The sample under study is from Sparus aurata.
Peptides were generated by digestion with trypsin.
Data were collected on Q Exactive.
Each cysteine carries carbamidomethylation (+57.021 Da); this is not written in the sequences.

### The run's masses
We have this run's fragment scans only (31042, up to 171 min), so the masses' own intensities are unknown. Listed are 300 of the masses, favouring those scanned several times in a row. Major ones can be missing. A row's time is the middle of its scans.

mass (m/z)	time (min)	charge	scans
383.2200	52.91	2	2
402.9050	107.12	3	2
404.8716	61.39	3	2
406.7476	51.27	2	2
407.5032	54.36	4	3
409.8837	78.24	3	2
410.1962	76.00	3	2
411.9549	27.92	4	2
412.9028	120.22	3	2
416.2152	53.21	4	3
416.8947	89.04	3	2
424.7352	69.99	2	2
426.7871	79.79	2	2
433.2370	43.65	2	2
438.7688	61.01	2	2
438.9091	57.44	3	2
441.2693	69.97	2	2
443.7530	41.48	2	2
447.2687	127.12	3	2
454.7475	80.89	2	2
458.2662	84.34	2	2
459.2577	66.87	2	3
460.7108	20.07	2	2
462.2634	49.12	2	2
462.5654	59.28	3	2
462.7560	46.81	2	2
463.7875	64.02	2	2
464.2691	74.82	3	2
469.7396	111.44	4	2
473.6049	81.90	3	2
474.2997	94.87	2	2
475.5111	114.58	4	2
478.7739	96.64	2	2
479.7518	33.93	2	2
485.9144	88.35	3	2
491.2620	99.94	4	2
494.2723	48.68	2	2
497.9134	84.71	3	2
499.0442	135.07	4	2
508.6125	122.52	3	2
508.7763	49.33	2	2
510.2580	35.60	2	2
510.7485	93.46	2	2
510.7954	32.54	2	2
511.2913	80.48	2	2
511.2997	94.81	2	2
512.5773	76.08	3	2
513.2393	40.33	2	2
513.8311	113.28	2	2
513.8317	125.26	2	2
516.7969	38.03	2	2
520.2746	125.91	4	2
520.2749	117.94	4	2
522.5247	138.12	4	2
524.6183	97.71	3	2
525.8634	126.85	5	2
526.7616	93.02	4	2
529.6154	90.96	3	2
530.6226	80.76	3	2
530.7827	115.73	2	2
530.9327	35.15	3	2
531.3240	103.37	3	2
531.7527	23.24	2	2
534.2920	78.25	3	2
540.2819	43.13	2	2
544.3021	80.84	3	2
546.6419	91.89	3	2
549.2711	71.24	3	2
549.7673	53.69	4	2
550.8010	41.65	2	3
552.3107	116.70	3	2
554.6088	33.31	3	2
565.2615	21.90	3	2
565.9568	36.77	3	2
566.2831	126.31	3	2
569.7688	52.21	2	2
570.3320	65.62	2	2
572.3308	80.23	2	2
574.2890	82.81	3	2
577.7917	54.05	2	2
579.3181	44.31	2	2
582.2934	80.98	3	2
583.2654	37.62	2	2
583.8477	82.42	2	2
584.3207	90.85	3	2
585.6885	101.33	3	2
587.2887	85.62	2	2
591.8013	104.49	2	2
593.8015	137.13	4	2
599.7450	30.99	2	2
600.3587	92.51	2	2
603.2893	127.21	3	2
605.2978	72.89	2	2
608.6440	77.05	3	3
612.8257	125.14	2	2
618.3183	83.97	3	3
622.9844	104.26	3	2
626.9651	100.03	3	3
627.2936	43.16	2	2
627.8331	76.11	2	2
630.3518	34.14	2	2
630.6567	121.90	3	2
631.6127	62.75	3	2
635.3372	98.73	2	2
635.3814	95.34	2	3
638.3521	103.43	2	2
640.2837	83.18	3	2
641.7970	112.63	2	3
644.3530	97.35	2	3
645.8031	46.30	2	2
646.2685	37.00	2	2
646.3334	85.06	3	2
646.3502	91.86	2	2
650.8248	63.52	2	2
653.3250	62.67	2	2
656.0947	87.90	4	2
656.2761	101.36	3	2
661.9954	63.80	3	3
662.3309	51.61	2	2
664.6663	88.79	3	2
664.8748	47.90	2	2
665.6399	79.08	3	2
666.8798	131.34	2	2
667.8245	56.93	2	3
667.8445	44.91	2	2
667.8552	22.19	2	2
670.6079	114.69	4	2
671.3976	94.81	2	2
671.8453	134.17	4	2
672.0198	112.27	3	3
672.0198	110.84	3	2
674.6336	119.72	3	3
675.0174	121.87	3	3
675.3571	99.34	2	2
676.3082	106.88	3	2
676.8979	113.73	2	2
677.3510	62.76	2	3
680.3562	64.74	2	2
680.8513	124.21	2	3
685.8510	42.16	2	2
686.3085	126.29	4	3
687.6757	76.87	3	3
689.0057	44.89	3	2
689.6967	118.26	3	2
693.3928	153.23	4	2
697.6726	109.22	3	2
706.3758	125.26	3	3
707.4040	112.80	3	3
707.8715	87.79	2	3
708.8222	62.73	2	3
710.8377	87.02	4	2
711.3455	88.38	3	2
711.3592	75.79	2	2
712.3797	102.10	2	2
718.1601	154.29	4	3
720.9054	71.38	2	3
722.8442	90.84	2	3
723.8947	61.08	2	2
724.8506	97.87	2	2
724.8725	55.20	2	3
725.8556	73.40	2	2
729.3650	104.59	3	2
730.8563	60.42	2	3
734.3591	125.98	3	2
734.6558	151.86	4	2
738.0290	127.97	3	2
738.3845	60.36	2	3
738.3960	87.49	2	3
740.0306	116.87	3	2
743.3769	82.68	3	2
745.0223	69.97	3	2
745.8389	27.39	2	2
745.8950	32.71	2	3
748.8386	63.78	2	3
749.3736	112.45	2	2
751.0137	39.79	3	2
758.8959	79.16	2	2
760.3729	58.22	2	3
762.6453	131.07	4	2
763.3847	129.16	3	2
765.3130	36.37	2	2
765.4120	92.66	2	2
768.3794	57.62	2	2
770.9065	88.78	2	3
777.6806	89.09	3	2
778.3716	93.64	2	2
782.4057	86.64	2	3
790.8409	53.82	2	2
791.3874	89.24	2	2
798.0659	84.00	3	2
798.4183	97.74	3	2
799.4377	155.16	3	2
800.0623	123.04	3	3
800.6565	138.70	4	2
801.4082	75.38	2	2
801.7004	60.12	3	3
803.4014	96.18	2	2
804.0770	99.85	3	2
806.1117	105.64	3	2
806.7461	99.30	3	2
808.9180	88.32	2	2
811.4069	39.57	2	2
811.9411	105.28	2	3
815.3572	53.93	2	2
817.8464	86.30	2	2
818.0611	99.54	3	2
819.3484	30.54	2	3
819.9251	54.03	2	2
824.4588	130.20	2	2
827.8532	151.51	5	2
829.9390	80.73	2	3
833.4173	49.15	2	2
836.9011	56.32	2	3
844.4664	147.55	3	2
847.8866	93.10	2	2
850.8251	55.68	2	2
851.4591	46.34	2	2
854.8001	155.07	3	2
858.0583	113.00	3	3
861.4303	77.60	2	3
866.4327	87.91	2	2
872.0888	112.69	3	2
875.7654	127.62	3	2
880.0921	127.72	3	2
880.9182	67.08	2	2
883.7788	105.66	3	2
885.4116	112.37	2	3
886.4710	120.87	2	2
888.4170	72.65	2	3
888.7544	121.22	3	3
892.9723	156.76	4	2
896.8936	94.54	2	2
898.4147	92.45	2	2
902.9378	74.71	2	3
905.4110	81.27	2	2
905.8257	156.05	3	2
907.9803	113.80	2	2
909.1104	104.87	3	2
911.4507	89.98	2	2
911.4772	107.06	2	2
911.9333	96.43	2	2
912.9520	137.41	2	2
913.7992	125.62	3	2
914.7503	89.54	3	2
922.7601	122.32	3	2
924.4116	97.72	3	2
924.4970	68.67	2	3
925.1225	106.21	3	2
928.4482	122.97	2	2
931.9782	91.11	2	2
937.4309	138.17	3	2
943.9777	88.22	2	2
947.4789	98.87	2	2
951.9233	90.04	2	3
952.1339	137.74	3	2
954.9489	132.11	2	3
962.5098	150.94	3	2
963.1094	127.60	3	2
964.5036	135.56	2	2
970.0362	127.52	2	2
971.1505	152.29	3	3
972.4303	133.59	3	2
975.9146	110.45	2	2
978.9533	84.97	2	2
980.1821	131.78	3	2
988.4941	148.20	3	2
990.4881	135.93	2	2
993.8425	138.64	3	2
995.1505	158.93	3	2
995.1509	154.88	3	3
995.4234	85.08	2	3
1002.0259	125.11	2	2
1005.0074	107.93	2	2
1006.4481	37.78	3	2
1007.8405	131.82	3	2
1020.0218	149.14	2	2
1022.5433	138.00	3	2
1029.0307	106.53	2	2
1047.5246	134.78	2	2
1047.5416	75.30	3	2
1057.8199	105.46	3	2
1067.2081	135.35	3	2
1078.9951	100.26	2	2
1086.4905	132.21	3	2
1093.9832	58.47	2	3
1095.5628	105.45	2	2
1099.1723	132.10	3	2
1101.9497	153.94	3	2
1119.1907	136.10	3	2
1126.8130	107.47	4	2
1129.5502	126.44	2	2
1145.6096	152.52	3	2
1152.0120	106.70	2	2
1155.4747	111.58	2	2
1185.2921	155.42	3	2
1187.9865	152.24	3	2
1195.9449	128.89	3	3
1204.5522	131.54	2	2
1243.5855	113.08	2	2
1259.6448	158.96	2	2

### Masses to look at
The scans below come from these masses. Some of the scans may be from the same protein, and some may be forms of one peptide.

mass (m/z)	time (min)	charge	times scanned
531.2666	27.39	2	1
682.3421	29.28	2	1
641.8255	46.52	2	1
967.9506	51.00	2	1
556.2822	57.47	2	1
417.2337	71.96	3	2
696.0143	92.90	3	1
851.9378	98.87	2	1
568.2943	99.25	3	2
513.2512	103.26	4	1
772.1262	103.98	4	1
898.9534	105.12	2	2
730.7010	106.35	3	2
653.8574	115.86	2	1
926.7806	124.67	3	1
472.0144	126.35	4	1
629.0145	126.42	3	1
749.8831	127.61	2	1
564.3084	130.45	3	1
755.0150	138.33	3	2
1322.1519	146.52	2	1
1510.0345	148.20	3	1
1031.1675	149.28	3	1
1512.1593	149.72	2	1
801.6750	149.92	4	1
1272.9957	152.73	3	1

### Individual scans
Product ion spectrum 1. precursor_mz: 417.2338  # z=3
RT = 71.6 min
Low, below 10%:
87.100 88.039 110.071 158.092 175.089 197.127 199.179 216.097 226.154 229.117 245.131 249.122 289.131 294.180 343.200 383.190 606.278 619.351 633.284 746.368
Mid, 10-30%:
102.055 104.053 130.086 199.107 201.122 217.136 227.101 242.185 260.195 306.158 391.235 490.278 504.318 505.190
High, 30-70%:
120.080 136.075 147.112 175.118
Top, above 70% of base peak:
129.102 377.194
Sequences that fit:
- LKPEYDIMLK (secure)
Source protein: Obg-like ATPase 1 (LOC115597645, A0A671YQK5)
Interpreted peaks: {"147.112": "y1", "260.195": "y2", "391.235": "y3", "504.318": "y4", "619.351": "y5", "242.185": "b2", "746.368": "b6", "129.102": "y1-H2O", "130.086": "y1-NH3", "383.190": "y6-NH3 2+", "505.190": "int. PEYD", "88.039": "imm D", "102.055": "imm E", "104.053": "imm M", "136.075": "imm Y"}

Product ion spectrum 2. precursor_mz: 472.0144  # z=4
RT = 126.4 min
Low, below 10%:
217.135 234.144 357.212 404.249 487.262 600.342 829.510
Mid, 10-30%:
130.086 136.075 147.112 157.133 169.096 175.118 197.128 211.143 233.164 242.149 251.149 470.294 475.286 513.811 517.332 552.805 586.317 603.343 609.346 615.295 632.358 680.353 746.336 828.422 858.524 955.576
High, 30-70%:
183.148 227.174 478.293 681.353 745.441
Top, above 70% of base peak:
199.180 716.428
Sequences that fit:
- LKDEEMLAPILDKLEK (secure)
Source protein: Obg-like ATPase 1 (LOC115597645, A0A671YQK5)
Interpreted peaks: {"147.112": "y1", "517.332": "y4", "632.358": "y5", "745.441": "y6", "858.524": "y7", "955.576": "y8", "478.293": "y8 2+", "513.811": "y9 2+", "357.212": "b3", "615.295": "b5", "746.336": "b6", "130.086": "y1-NH3", "470.294": "int. ILDK"}

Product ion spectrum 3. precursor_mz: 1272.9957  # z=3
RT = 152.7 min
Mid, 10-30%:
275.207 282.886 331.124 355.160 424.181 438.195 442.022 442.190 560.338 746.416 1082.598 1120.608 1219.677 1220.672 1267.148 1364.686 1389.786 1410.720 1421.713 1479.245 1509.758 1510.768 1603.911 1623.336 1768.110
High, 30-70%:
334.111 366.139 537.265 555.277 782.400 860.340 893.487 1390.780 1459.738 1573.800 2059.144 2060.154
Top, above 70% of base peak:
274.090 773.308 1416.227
Sequences that fit:
- EGSVSIVGAVSPPGGDFSDPVTSATLGIVQVFWGLDKK (probable)
Source protein: H(+)-transporting two-sector ATPase (ATP6V1A, A0A671TRX5)
Interpreted peaks: {"275.207": "y2", "560.338": "y5", "746.416": "y6", "893.487": "y7", "1120.608": "y9", "1219.677": "y10", "1389.786": "y12", "1603.911": "y14", "2059.144": "y19", "1416.227": "y27 2+", "1459.738": "y28 2+", "355.160": "b4-H2O", "442.190": "b5-H2O", "555.277": "b6-H2O", "782.400": "b9-H2O", "424.181": "int. PPGGD", "1220.672": "y10 isotope", "1390.780": "y12 isotope", "2060.154": "y19 isotope"}

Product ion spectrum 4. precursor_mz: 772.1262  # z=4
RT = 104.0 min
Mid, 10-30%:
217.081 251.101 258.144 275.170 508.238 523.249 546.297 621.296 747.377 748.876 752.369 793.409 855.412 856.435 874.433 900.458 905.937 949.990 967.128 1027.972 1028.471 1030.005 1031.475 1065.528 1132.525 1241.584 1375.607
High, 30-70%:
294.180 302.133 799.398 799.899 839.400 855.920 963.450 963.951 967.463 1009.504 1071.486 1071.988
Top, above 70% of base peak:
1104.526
Sequences that fit:
- SVDYPRDPTTNEITAAIHPQLQDNDFK (probable)
Source protein: N-acyl-aromatic-L-amino acid amidohydrolase (LOC115583304, A0A671TVW0)
Interpreted peaks: {"294.180": "y2", "523.249": "y4", "1104.526": "y9", "1241.584": "y10", "621.296": "y10 2+", "748.876": "y13 2+", "799.398": "y14 2+", "874.433": "y23 3+", "967.128": "y25 3+", "302.133": "b3", "1031.475": "b9", "1132.525": "b10", "1375.607": "b12", "799.899": "y14 2+ isotope", "967.463": "y25 3+ isotope"}

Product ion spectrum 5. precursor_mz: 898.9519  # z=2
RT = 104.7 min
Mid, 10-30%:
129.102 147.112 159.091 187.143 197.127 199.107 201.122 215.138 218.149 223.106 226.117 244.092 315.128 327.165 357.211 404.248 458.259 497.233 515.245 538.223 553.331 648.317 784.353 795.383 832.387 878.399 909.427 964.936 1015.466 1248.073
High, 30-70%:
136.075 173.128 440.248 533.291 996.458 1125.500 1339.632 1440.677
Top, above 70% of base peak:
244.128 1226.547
Sequences that fit:
- SGVLTLTESNFDESVAK (secure)
Source protein: Thioredoxin domain-containing protein 5 (TXNDC5, A0A671VP65)
Interpreted peaks: {"147.112": "y1", "218.149": "y2", "404.248": "y4", "533.291": "y5", "648.317": "y6", "795.383": "y7", "909.427": "y8", "996.458": "y9", "1125.500": "y10", "1226.547": "y11", "1339.632": "y12", "1440.677": "y13", "244.128": "b3", "357.211": "b4", "458.259": "b5", "129.102": "y1-H2O", "201.122": "y2-NH3", "226.117": "b3-H2O", "440.248": "b5-H2O", "553.331": "b6-H2O", "187.143": "int. LT-CO", "197.127": "int. LT-H2O", "215.138": "int. LT"}

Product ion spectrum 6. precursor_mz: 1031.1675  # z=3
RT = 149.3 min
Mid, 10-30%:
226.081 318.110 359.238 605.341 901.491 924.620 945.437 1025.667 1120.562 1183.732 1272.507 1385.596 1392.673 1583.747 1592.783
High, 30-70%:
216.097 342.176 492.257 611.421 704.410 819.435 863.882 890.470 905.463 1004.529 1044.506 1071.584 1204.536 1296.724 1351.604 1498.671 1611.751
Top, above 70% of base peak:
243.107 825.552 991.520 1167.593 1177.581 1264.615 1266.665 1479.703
Sequences that fit:
- NQVLSIFGHDGQDAEDVVYVNWLSMVR (probable)
Source protein: Dipeptidyl peptidase 3 (DPP3, A0A671VIP8)
Interpreted peaks: {"492.257": "y4", "605.341": "y5", "905.463": "y7", "1004.529": "y8", "1167.593": "y9", "1266.665": "y10", "243.107": "b2", "342.176": "b3", "1611.751": "b15", "863.882": "b16 2+", "1592.783": "y13-NH3", "226.081": "b2-NH3", "1583.747": "a15"}

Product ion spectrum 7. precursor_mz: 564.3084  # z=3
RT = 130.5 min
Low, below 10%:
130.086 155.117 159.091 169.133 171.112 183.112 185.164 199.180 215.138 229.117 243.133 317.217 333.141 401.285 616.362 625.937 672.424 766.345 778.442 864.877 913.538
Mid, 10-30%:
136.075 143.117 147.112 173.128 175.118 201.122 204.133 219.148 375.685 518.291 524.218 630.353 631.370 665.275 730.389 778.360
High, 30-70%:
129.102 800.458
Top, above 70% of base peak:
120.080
Sequences that fit:
- FHHENIIGINDILR (probable)
Source protein: Mitogen-activated protein kinase (MAPK3, A0A671UCI2)
Interpreted peaks: {"175.118": "y1", "401.285": "y3", "630.353": "y5", "800.458": "y7", "913.538": "y8", "665.275": "b5", "333.141": "b5 2+", "778.360": "b6", "120.080": "imm F"}
Probable co-eluting peptide: GHTNNLEFFLSNIGK, 3+, precursor 564.29. Ions: y1 147.112, y2 204.133, y3 317.217, y5 518.291, b5 524.218, y6 631.370, b7 766.345, y7 778.442

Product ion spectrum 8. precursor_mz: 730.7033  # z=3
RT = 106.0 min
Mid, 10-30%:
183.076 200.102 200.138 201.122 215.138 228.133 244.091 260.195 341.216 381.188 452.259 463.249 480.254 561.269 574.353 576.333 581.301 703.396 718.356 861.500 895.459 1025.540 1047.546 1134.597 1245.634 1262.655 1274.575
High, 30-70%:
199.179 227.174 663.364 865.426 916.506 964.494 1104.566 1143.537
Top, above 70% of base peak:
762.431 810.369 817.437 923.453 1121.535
Sequences that fit:
- VGSHVTGGDIYGMVNENSLIK (secure)
Source protein: H(+)-transporting two-sector ATPase (ATP6V1A, A0A671TRX5)
Interpreted peaks: {"260.195": "y2", "574.353": "y5", "703.396": "y6", "817.437": "y7", "916.506": "y8", "1047.546": "y9", "1104.566": "y10", "381.188": "b4", "480.254": "b5", "581.301": "b6", "810.369": "b9", "923.453": "b10", "1143.537": "b12", "1274.575": "b13", "452.259": "a5", "895.459": "a10", "199.179": "int. LI-CO", "201.122": "int. VT", "227.174": "int. LI", "244.091": "int. NE"}

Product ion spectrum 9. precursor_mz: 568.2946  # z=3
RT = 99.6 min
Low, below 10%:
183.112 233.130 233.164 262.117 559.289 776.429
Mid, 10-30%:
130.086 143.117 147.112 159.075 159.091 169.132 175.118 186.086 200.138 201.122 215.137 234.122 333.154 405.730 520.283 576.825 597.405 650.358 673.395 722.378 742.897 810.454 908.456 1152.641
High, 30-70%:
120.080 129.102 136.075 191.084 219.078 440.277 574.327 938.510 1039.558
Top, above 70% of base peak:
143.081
Sequences that fit:
- SMANFLTGAHVTINAR (secure)
Source protein: Drebrin-like b (DBNL, A0A671YCF7)
Interpreted peaks: {"175.118": "y1", "574.327": "y5", "673.395": "y6", "810.454": "y7", "405.730": "y7 2+", "938.510": "y9", "1039.558": "y10", "520.283": "y10 2+", "1152.641": "y11", "576.825": "y11 2+", "650.358": "y12 2+", "742.897": "y14 2+", "219.078": "b2", "191.084": "a2", "159.075": "int. TG", "183.112": "int. VT-H2O", "186.086": "int. AN", "201.122": "int. VT", "215.137": "int. LT", "234.122": "int. NF-CO", "262.117": "int. NF", "333.154": "int. ANF", "120.080": "imm F"}

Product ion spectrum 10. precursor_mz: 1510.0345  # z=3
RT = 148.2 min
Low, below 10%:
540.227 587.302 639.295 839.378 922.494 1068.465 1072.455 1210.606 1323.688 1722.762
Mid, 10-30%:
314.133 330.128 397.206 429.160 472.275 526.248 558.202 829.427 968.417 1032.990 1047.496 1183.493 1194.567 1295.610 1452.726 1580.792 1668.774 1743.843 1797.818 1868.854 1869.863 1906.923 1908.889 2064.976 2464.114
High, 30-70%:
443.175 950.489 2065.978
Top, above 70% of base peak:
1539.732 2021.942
Sequences that fit:
- ISVEEALAHPYLEQYYDPTDEPVAEEPFTFSMELDDLPK (secure)
Source protein: Mitogen-activated protein kinase (MAPK3, A0A671UCI2)
Interpreted peaks: {"472.275": "y4", "587.302": "y5", "829.427": "y7", "1047.496": "y9", "1194.567": "y10", "1295.610": "y11", "1539.732": "y13", "1668.774": "y14", "1797.818": "y15", "1868.854": "y16", "2064.976": "y18", "1032.990": "y18 2+", "950.489": "b9", "1210.606": "b11", "1323.688": "b12", "1452.726": "b13", "1580.792": "b14", "1743.843": "b15", "1906.923": "b16", "2021.942": "b17", "2464.114": "b21", "922.494": "a9", "314.133": "int. DPT", "330.128": "int. EEA", "397.206": "int. EPVA", "429.160": "int. DPTD", "443.175": "int. PTDE", "526.248": "int. PVAEE", "540.227": "int. PTDEP", "639.295": "int. PTDEPV", "1869.863": "y16 isotope", "2065.978": "y18 isotope"}

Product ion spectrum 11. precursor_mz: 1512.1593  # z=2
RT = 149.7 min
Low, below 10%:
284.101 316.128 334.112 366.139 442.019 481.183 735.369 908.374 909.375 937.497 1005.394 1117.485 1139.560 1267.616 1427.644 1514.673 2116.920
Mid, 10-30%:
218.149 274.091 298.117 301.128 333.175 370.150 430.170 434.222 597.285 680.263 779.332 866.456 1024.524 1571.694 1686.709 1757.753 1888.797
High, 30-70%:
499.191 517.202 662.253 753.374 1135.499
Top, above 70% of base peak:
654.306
Sequences that fit:
- (+42.01)-SWNSYVENLMADGSCQDSAIVGYTDAK (secure)
Source protein: Profilin (pfn2, A0A671Z4F9)
Interpreted peaks: {"218.149": "y2", "333.175": "y3", "434.222": "y4", "597.285": "y5", "654.306": "y6", "753.374": "y7", "866.456": "y8", "937.497": "y9", "1024.524": "y10", "1139.560": "y11", "1267.616": "y12", "1427.644": "y13", "1514.673": "y14", "1571.694": "y15", "1686.709": "y16", "1757.753": "y17", "1888.797": "y18", "316.128": "b2", "430.170": "b3", "517.202": "b4", "680.263": "b5", "779.332": "b6", "908.374": "b7", "1135.499": "b9", "735.369": "y7-H2O", "298.117": "b2-H2O", "499.191": "b4-H2O", "662.253": "b5-H2O", "1005.394": "b8-NH3", "1117.485": "b9-H2O", "301.128": "int. WN", "909.375": "b7 isotope"}

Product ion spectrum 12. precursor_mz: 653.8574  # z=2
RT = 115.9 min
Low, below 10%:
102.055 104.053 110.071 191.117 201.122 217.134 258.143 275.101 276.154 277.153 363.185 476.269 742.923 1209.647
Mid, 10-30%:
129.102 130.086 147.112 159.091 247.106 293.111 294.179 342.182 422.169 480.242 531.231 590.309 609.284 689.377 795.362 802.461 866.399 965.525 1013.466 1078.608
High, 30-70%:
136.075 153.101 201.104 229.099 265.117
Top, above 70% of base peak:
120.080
Sequences that fit:
- PMIYLVNLSEK (secure)
Source protein: Obg-like ATPase 1 (LOC115597645, A0A671YQK5)
Interpreted peaks: {"147.112": "y1", "276.154": "y2", "363.185": "y3", "476.269": "y4", "590.309": "y5", "689.377": "y6", "802.461": "y7", "965.525": "y8", "1078.608": "y9", "1209.647": "y10", "229.099": "b2", "342.182": "b3", "129.102": "y1-H2O", "130.086": "y1-NH3", "258.143": "y2-H2O", "201.104": "a2", "201.122": "int. LS", "277.153": "int. IY", "102.055": "imm E", "104.053": "imm M", "136.075": "imm Y"}

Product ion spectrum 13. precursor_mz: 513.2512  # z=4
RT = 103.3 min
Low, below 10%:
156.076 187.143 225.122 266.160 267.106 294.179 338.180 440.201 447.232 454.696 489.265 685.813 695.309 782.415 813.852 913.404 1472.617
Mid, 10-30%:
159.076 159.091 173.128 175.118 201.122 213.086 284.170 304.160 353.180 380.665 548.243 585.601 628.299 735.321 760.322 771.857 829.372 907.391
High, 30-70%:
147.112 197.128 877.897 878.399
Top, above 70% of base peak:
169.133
Sequences that fit:
- VPVPDERFDFLCQYHK (secure)
Source protein: Obg-like ATPase 1 (LOC115597645, A0A671YQK5)
Interpreted peaks: {"147.112": "y1", "284.170": "y2", "447.232": "y3", "735.321": "y5", "771.857": "y11 2+", "829.372": "y12 2+", "877.897": "y13 2+", "585.601": "y13 3+", "197.128": "b2", "266.160": "y2-H2O", "169.133": "a2", "213.086": "int. PD", "294.179": "int. PVP", "548.243": "int. DERF", "760.322": "int. PDERFD", "878.399": "y13 2+ isotope"}

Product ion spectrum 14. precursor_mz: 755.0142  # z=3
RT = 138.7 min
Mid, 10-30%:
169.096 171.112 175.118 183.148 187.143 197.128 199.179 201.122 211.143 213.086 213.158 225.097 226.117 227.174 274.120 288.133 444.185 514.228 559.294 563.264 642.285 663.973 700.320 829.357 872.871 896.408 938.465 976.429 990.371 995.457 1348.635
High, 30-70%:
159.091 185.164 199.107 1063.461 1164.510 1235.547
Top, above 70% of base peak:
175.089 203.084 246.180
Sequences that fit:
- AMAPTWEQLATSFEHSDDVK (secure)
Source protein: Thioredoxin domain-containing protein 5 (TXNDC5, A0A671VP65)
Interpreted peaks: {"246.180": "y2", "563.264": "y5", "700.320": "y6", "829.357": "y7", "976.429": "y8", "1063.461": "y9", "1164.510": "y10", "1235.547": "y11", "1348.635": "y12", "896.408": "y15 2+", "995.457": "y17 2+", "663.973": "y17 3+", "203.084": "b2", "274.120": "b3", "175.089": "a2", "169.096": "int. AP", "171.112": "int. PT-CO", "199.107": "int. PT", "225.097": "int. HS", "288.133": "int. TW", "444.185": "int. WEQ", "514.228": "int. PTWE", "642.285": "int. PTWEQ", "159.091": "imm W"}

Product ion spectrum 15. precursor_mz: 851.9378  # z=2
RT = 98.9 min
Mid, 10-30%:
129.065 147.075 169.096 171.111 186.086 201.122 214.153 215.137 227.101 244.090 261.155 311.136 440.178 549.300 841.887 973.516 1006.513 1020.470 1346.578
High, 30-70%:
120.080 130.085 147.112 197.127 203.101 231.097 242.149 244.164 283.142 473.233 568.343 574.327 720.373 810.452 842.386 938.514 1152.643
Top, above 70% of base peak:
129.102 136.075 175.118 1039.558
Same neutral mass as scan 9, at another charge. Recurring here: scan 9's y1, y5, y7, y9, y10 and y11.
Sequences that fit:
- SMANFLTGAHVTINAR (probable)
Source protein: Drebrin-like b (DBNL, A0A671YCF7)
Interpreted peaks: {"175.118": "y1", "574.327": "y5", "810.452": "y7", "938.514": "y9", "1039.558": "y10", "1152.643": "y11", "120.080": "imm F"}

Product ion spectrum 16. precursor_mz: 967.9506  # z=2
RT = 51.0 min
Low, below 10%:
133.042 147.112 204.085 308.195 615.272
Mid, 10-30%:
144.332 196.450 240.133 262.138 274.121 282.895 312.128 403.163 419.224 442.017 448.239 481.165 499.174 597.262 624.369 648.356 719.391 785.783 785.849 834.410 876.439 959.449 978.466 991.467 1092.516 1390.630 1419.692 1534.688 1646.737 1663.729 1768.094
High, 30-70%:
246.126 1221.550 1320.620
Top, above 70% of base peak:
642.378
Sequences that fit:
- GENGSAVVENGSDASLSVDK (secure)
Source protein: DAB adaptor protein 2 (DAB2, A0A671XHX1)
Interpreted peaks: {"147.112": "y1", "262.138": "y2", "448.239": "y4", "648.356": "y6", "719.391": "y7", "834.410": "y8", "978.466": "y10", "1092.516": "y11", "1221.550": "y12", "1320.620": "y13", "1419.692": "y14", "615.272": "b7", "499.174": "b6-NH3", "597.262": "b7-H2O"}
Probable co-eluting peptide: CIEGSGDQVDTNELSGGAK, 2+, precursor 968.93. Ions: b2 274.121, b3 403.163, y5 419.224, y9 876.439, y10 991.467, y14 1390.630, y16 1534.688, y17 1663.729

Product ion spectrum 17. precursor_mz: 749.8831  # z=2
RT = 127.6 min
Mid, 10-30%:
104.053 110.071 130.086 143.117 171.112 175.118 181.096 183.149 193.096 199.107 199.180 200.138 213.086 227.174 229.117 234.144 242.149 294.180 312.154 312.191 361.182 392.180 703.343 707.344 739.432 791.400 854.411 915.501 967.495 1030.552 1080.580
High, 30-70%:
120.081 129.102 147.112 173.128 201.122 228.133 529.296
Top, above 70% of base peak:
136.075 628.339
Sequences that fit:
- GYPTLLFFNNGQK (probable)
Source protein: Thioredoxin domain-containing protein 5 (TXNDC5, A0A671VP65)
Interpreted peaks: {"147.112": "y1", "707.344": "y6", "854.411": "y7", "967.495": "y8", "1080.580": "y9", "129.102": "y1-H2O", "130.086": "y1-NH3", "193.096": "a2", "294.180": "int. PTL-H2O", "312.191": "int. PTL", "120.081": "imm F", "136.075": "imm Y"}

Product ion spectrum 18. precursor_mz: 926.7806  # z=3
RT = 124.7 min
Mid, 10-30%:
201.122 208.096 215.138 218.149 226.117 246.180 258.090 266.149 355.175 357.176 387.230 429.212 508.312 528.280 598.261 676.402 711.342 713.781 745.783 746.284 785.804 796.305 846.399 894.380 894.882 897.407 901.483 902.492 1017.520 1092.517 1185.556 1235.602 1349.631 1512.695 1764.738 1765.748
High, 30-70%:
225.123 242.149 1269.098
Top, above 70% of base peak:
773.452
Sequences that fit:
- LQPAWNELADKYNSMDEPPAYVVK (probable)
Source protein: Thioredoxin domain-containing protein 5 (TXNDC5, A0A671VP65)
Interpreted peaks: {"246.180": "y2", "508.312": "y4", "676.402": "y6", "773.452": "y7", "387.230": "y7 2+", "902.492": "y8", "1017.520": "y9", "1235.602": "y11", "1349.631": "y12", "1512.695": "y13", "1269.098": "y22 2+", "846.399": "y22 3+", "242.149": "b2", "225.123": "b2-NH3", "226.117": "int. QP", "266.149": "int. PPA", "355.175": "int. PAW", "357.176": "int. NEL", "429.212": "int. PPAY", "528.280": "int. PPAYV", "598.261": "int. PAWNE", "711.342": "int. PAWNEL"}

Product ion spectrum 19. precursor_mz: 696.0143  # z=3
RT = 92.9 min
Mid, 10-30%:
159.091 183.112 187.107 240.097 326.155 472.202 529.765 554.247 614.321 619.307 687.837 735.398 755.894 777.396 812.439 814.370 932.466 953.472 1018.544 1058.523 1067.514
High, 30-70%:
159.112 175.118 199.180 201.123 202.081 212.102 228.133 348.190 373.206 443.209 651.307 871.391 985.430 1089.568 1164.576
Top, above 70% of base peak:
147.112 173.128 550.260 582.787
Sequences that fit:
- LLKDDFLQQNGYTPYDR (uncertain)
- LIKDDFLQQNGYTPYDR (uncertain)
I/L variants: identical fragment masses.
Source protein: H(+)-transporting two-sector ATPase (ATP6V1A, A0A671TRX5)
Interpreted peaks, taking the likeliest candidate: {"175.118": "y1", "550.260": "y4", "651.307": "y5", "326.155": "y5 2+", "814.370": "y6", "871.391": "y7", "985.430": "y8", "199.180": "a2"}

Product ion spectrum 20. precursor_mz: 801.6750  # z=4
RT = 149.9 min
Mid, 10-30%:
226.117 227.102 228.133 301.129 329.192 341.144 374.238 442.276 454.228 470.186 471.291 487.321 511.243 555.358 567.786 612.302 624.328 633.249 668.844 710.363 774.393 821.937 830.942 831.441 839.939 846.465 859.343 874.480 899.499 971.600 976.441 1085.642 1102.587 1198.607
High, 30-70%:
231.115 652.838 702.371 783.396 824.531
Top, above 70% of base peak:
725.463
Sequences that fit:
- HYLDQLNHILGVLGSPSQEDLNCIINLK (probable)
Source protein: Mitogen-activated protein kinase (MAPK3, A0A671UCI2)
Interpreted peaks: {"374.238": "y3", "487.321": "y4", "874.480": "y7", "1102.587": "y9", "301.129": "b2", "511.243": "b8 2+", "567.786": "b9 2+", "624.328": "b10 2+", "652.838": "b11 2+", "702.371": "b12 2+", "830.942": "b15 2+", "821.937": "b15-H2O 2+", "831.441": "b15 2+ isotope"}

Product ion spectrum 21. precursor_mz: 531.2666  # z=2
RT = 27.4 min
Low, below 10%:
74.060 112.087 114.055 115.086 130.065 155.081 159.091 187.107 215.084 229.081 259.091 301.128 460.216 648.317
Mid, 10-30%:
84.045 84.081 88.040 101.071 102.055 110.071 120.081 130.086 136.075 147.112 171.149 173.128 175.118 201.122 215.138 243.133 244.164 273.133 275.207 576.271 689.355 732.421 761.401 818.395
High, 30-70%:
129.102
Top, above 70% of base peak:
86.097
Sequences that fit:
- NWIEDEKK (secure)
Source protein: Obg-like ATPase 1 (LOC115597645, A0A671YQK5)
Interpreted peaks: {"147.112": "y1", "275.207": "y2", "648.317": "y5", "761.401": "y6", "301.128": "b2", "129.102": "y1-H2O", "130.086": "y1-NH3", "273.133": "a2", "84.045": "imm E-H2O", "84.081": "imm K-NH3", "86.097": "imm L/I", "88.040": "imm D", "102.055": "imm E", "159.091": "imm W"}

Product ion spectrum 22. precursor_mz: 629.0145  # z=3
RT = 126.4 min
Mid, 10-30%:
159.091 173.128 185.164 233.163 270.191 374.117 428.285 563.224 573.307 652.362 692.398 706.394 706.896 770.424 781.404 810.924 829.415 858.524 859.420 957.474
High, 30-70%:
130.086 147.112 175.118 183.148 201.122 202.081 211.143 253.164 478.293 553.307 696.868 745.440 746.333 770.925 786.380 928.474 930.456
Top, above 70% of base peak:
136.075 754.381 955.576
The same neutral mass as scan 2, in a different charge state and at about the same time. Recurring here: scan 2's b6, y1, y6, y7, y8 and y8 2+.
Sequences that fit:
- LKDEEMLAPILDKLEK (probable)
Source protein: Obg-like ATPase 1 (LOC115597645, A0A671YQK5)
Interpreted peaks: {"147.112": "y1", "745.440": "y6", "858.524": "y7", "955.576": "y8", "478.293": "y8 2+", "746.333": "b6", "859.420": "b7", "930.456": "b8", "130.086": "y1-NH3", "374.117": "int. DEE"}

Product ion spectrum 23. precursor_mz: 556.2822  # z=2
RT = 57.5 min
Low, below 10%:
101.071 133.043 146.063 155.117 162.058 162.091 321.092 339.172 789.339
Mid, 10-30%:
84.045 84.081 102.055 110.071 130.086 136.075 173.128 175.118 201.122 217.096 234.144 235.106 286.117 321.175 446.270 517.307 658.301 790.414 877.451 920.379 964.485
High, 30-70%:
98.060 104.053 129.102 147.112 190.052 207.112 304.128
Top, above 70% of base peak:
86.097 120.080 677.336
Sequences that fit:
- FSSICASALR (secure)
Source protein: ATP synthase F1 subunit epsilon (atp5f1e, A0A671VJG6)
Interpreted peaks: {"175.118": "y1", "446.270": "y4", "517.307": "y5", "677.336": "y6", "339.172": "y6 2+", "790.414": "y7", "877.451": "y8", "964.485": "y9", "235.106": "b2", "217.096": "b2-H2O", "304.128": "b3-H2O", "207.112": "a2", "173.128": "int. SI-CO", "201.122": "int. SI", "86.097": "imm L/I", "120.080": "imm F", "133.043": "imm C(cam)"}

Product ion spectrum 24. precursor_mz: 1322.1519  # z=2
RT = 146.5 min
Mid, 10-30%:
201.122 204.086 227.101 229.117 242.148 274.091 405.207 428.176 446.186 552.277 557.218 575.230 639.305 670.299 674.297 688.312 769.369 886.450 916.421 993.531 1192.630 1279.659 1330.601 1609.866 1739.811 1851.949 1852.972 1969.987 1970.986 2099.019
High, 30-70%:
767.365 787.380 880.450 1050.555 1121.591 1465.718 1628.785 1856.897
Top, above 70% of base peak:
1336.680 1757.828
Sequences that fit:
- VSGDSVELVEYEGSAAGLIQSFTER (probable)
Source protein: Dipeptidyl peptidase 3 (DPP3, A0A671VIP8)
Interpreted peaks: {"405.207": "y3", "552.277": "y4", "639.305": "y5", "767.365": "y6", "880.450": "y7", "993.531": "y8", "1050.555": "y9", "1121.591": "y10", "1192.630": "y11", "1279.659": "y12", "1336.680": "y13", "1465.718": "y14", "1628.785": "y15", "1757.828": "y16", "1856.897": "y17", "1969.987": "y18", "2099.019": "y19", "446.186": "b5", "674.297": "b7", "787.380": "b8", "886.450": "b9", "1739.811": "y16-H2O", "428.176": "b5-H2O", "769.369": "b8-H2O", "201.122": "int. VE-CO", "229.117": "int. VE", "242.148": "int. IQ", "1970.986": "y18 isotope"}

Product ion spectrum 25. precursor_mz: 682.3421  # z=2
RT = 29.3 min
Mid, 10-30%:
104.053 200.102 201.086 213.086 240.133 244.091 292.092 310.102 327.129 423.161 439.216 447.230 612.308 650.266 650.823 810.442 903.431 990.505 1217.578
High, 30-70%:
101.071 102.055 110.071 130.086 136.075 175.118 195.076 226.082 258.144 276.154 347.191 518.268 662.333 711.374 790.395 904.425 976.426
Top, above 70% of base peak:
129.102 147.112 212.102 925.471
Sequences that fit:
- RAEPSAVVDYEK (probable)
Source protein: Annexin (ANXA2, A0A671Y5T0)
Interpreted peaks: {"147.112": "y1", "276.154": "y2", "439.216": "y3", "612.308": "b6", "711.374": "b7", "810.442": "b8", "925.471": "b9", "1217.578": "b11", "129.102": "y1-H2O", "130.086": "y1-NH3", "258.144": "y2-H2O", "102.055": "imm E", "136.075": "imm Y"}

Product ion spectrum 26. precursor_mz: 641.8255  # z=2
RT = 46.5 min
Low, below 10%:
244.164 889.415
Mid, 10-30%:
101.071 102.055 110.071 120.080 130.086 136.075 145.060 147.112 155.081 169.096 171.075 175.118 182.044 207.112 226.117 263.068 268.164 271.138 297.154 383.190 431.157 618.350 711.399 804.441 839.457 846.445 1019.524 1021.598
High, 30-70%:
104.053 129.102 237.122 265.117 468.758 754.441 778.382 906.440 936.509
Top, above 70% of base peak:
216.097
Sequences that fit:
- SGAMPGAAPGPLEK (probable)
Source protein: WW domain binding protein 11 (A0A671UIF2)
Interpreted peaks: {"147.112": "y1", "711.399": "y7", "839.457": "y9", "936.509": "y10", "468.758": "y10 2+", "145.060": "b2", "216.097": "b3", "129.102": "y1-H2O", "130.086": "y1-NH3", "226.117": "int. PGA", "268.164": "int. GPL", "297.154": "int. PGAA", "102.055": "imm E", "104.053": "imm M"}
Probable co-eluting peptide: TYIQCTAAISR, 2+, precursor 642.32. Ions: y1 175.118, b2 265.117, y6 618.350, y7 778.382, y8 906.440, y9 1019.524

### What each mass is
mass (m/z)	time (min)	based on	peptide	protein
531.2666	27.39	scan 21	NWIEDEKK	Obg-like ATPase 1 (A0A671YQK5)
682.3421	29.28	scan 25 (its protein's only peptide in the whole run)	RAEPSAVVDYEK	ANXA2 (rests on one peptide)
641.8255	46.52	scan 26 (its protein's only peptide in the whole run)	SGAMPGAAPGPLEK	WW domain binding protein 11 (A0A671UIF2) (rests on one peptide)
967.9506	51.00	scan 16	GENGSAVVENGSDASLSVDK	DAB2
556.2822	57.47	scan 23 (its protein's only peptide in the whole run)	FSSICASALR	atp5f1e (rests on one peptide)
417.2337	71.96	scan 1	LKPEYDIMLK	Obg-like ATPase 1 (A0A671YQK5)
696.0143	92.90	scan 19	LLKDDFLQQNGYTPYDR (I or L uncertain)	ATP6V1A
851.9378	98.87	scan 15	SMANFLTGAHVTINAR	DBNL
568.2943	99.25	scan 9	SMANFLTGAHVTINAR	DBNL
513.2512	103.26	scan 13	VPVPDERFDFLCQYHK	Obg-like ATPase 1 (A0A671YQK5)
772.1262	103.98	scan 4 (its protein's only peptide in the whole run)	SVDYPRDPTTNEITAAIHPQLQDNDFK	N-acyl-aromatic-L-amino acid amidohydrolase (A0A671TVW0) (rests on one peptide)
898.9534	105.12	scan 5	SGVLTLTESNFDESVAK	TXNDC5
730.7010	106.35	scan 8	VGSHVTGGDIYGMVNENSLIK	ATP6V1A
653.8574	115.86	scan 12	PMIYLVNLSEK	Obg-like ATPase 1 (A0A671YQK5)
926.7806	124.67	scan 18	LQPAWNELADKYNSMDEPPAYVVK	TXNDC5
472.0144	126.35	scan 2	LKDEEMLAPILDKLEK	Obg-like ATPase 1 (A0A671YQK5)
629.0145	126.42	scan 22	LKDEEMLAPILDKLEK	Obg-like ATPase 1 (A0A671YQK5)
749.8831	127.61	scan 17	GYPTLLFFNNGQK	TXNDC5
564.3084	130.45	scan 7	FHHENIIGINDILR	MAPK3
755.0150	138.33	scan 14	AMAPTWEQLATSFEHSDDVK	TXNDC5
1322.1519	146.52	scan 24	VSGDSVELVEYEGSAAGLIQSFTER	DPP3
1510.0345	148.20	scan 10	ISVEEALAHPYLEQYYDPTDEPVAEEPFTFSMELDDLPK	MAPK3
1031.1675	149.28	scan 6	NQVLSIFGHDGQDAEDVVYVNWLSMVR	DPP3
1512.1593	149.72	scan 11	(+42.01)-SWNSYVENLMADGSCQDSAIVGYTDAK	pfn2
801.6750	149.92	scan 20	HYLDQLNHILGVLGSPSQEDLNCIINLK	MAPK3
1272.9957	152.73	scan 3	EGSVSIVGAVSPPGGDFSDPVTSATLGIVQVFWGLDKK	ATP6V1A

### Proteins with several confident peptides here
- Scans 1, 2, 12, 13, 21 and 22: 5 peptides of Obg-like ATPase 1 (LOC115597645, A0A671YQK5). These scans cover residues 63-78, 153-168, 178-187, 190-197 and 223-233 of its 396 residues.
- Scans 3, 8 and 19: 3 peptides of H(+)-transporting two-sector ATPase (ATP6V1A, A0A671TRX5). These scans cover residues 143-163, 403-440 and 516-532 of its 619 residues.
- Scans 5, 14, 17 and 18: 4 peptides of Thioredoxin domain-containing protein 5 (TXNDC5, A0A671VP65). These scans cover residues 69-92, 197-216, 236-248 and 302-318 of its 412 residues.
- Scans 6 and 24: 2 peptides of Dipeptidyl peptidase 3 (DPP3, A0A671VIP8). These scans cover residues 523-549 and 680-704 of its 728 residues.
- Scans 7, 10 and 20: 3 peptides of Mitogen-activated protein kinase (MAPK3, A0A671UCI2). These scans cover residues 108-121, 262-289 and 332-370 of its 394 residues.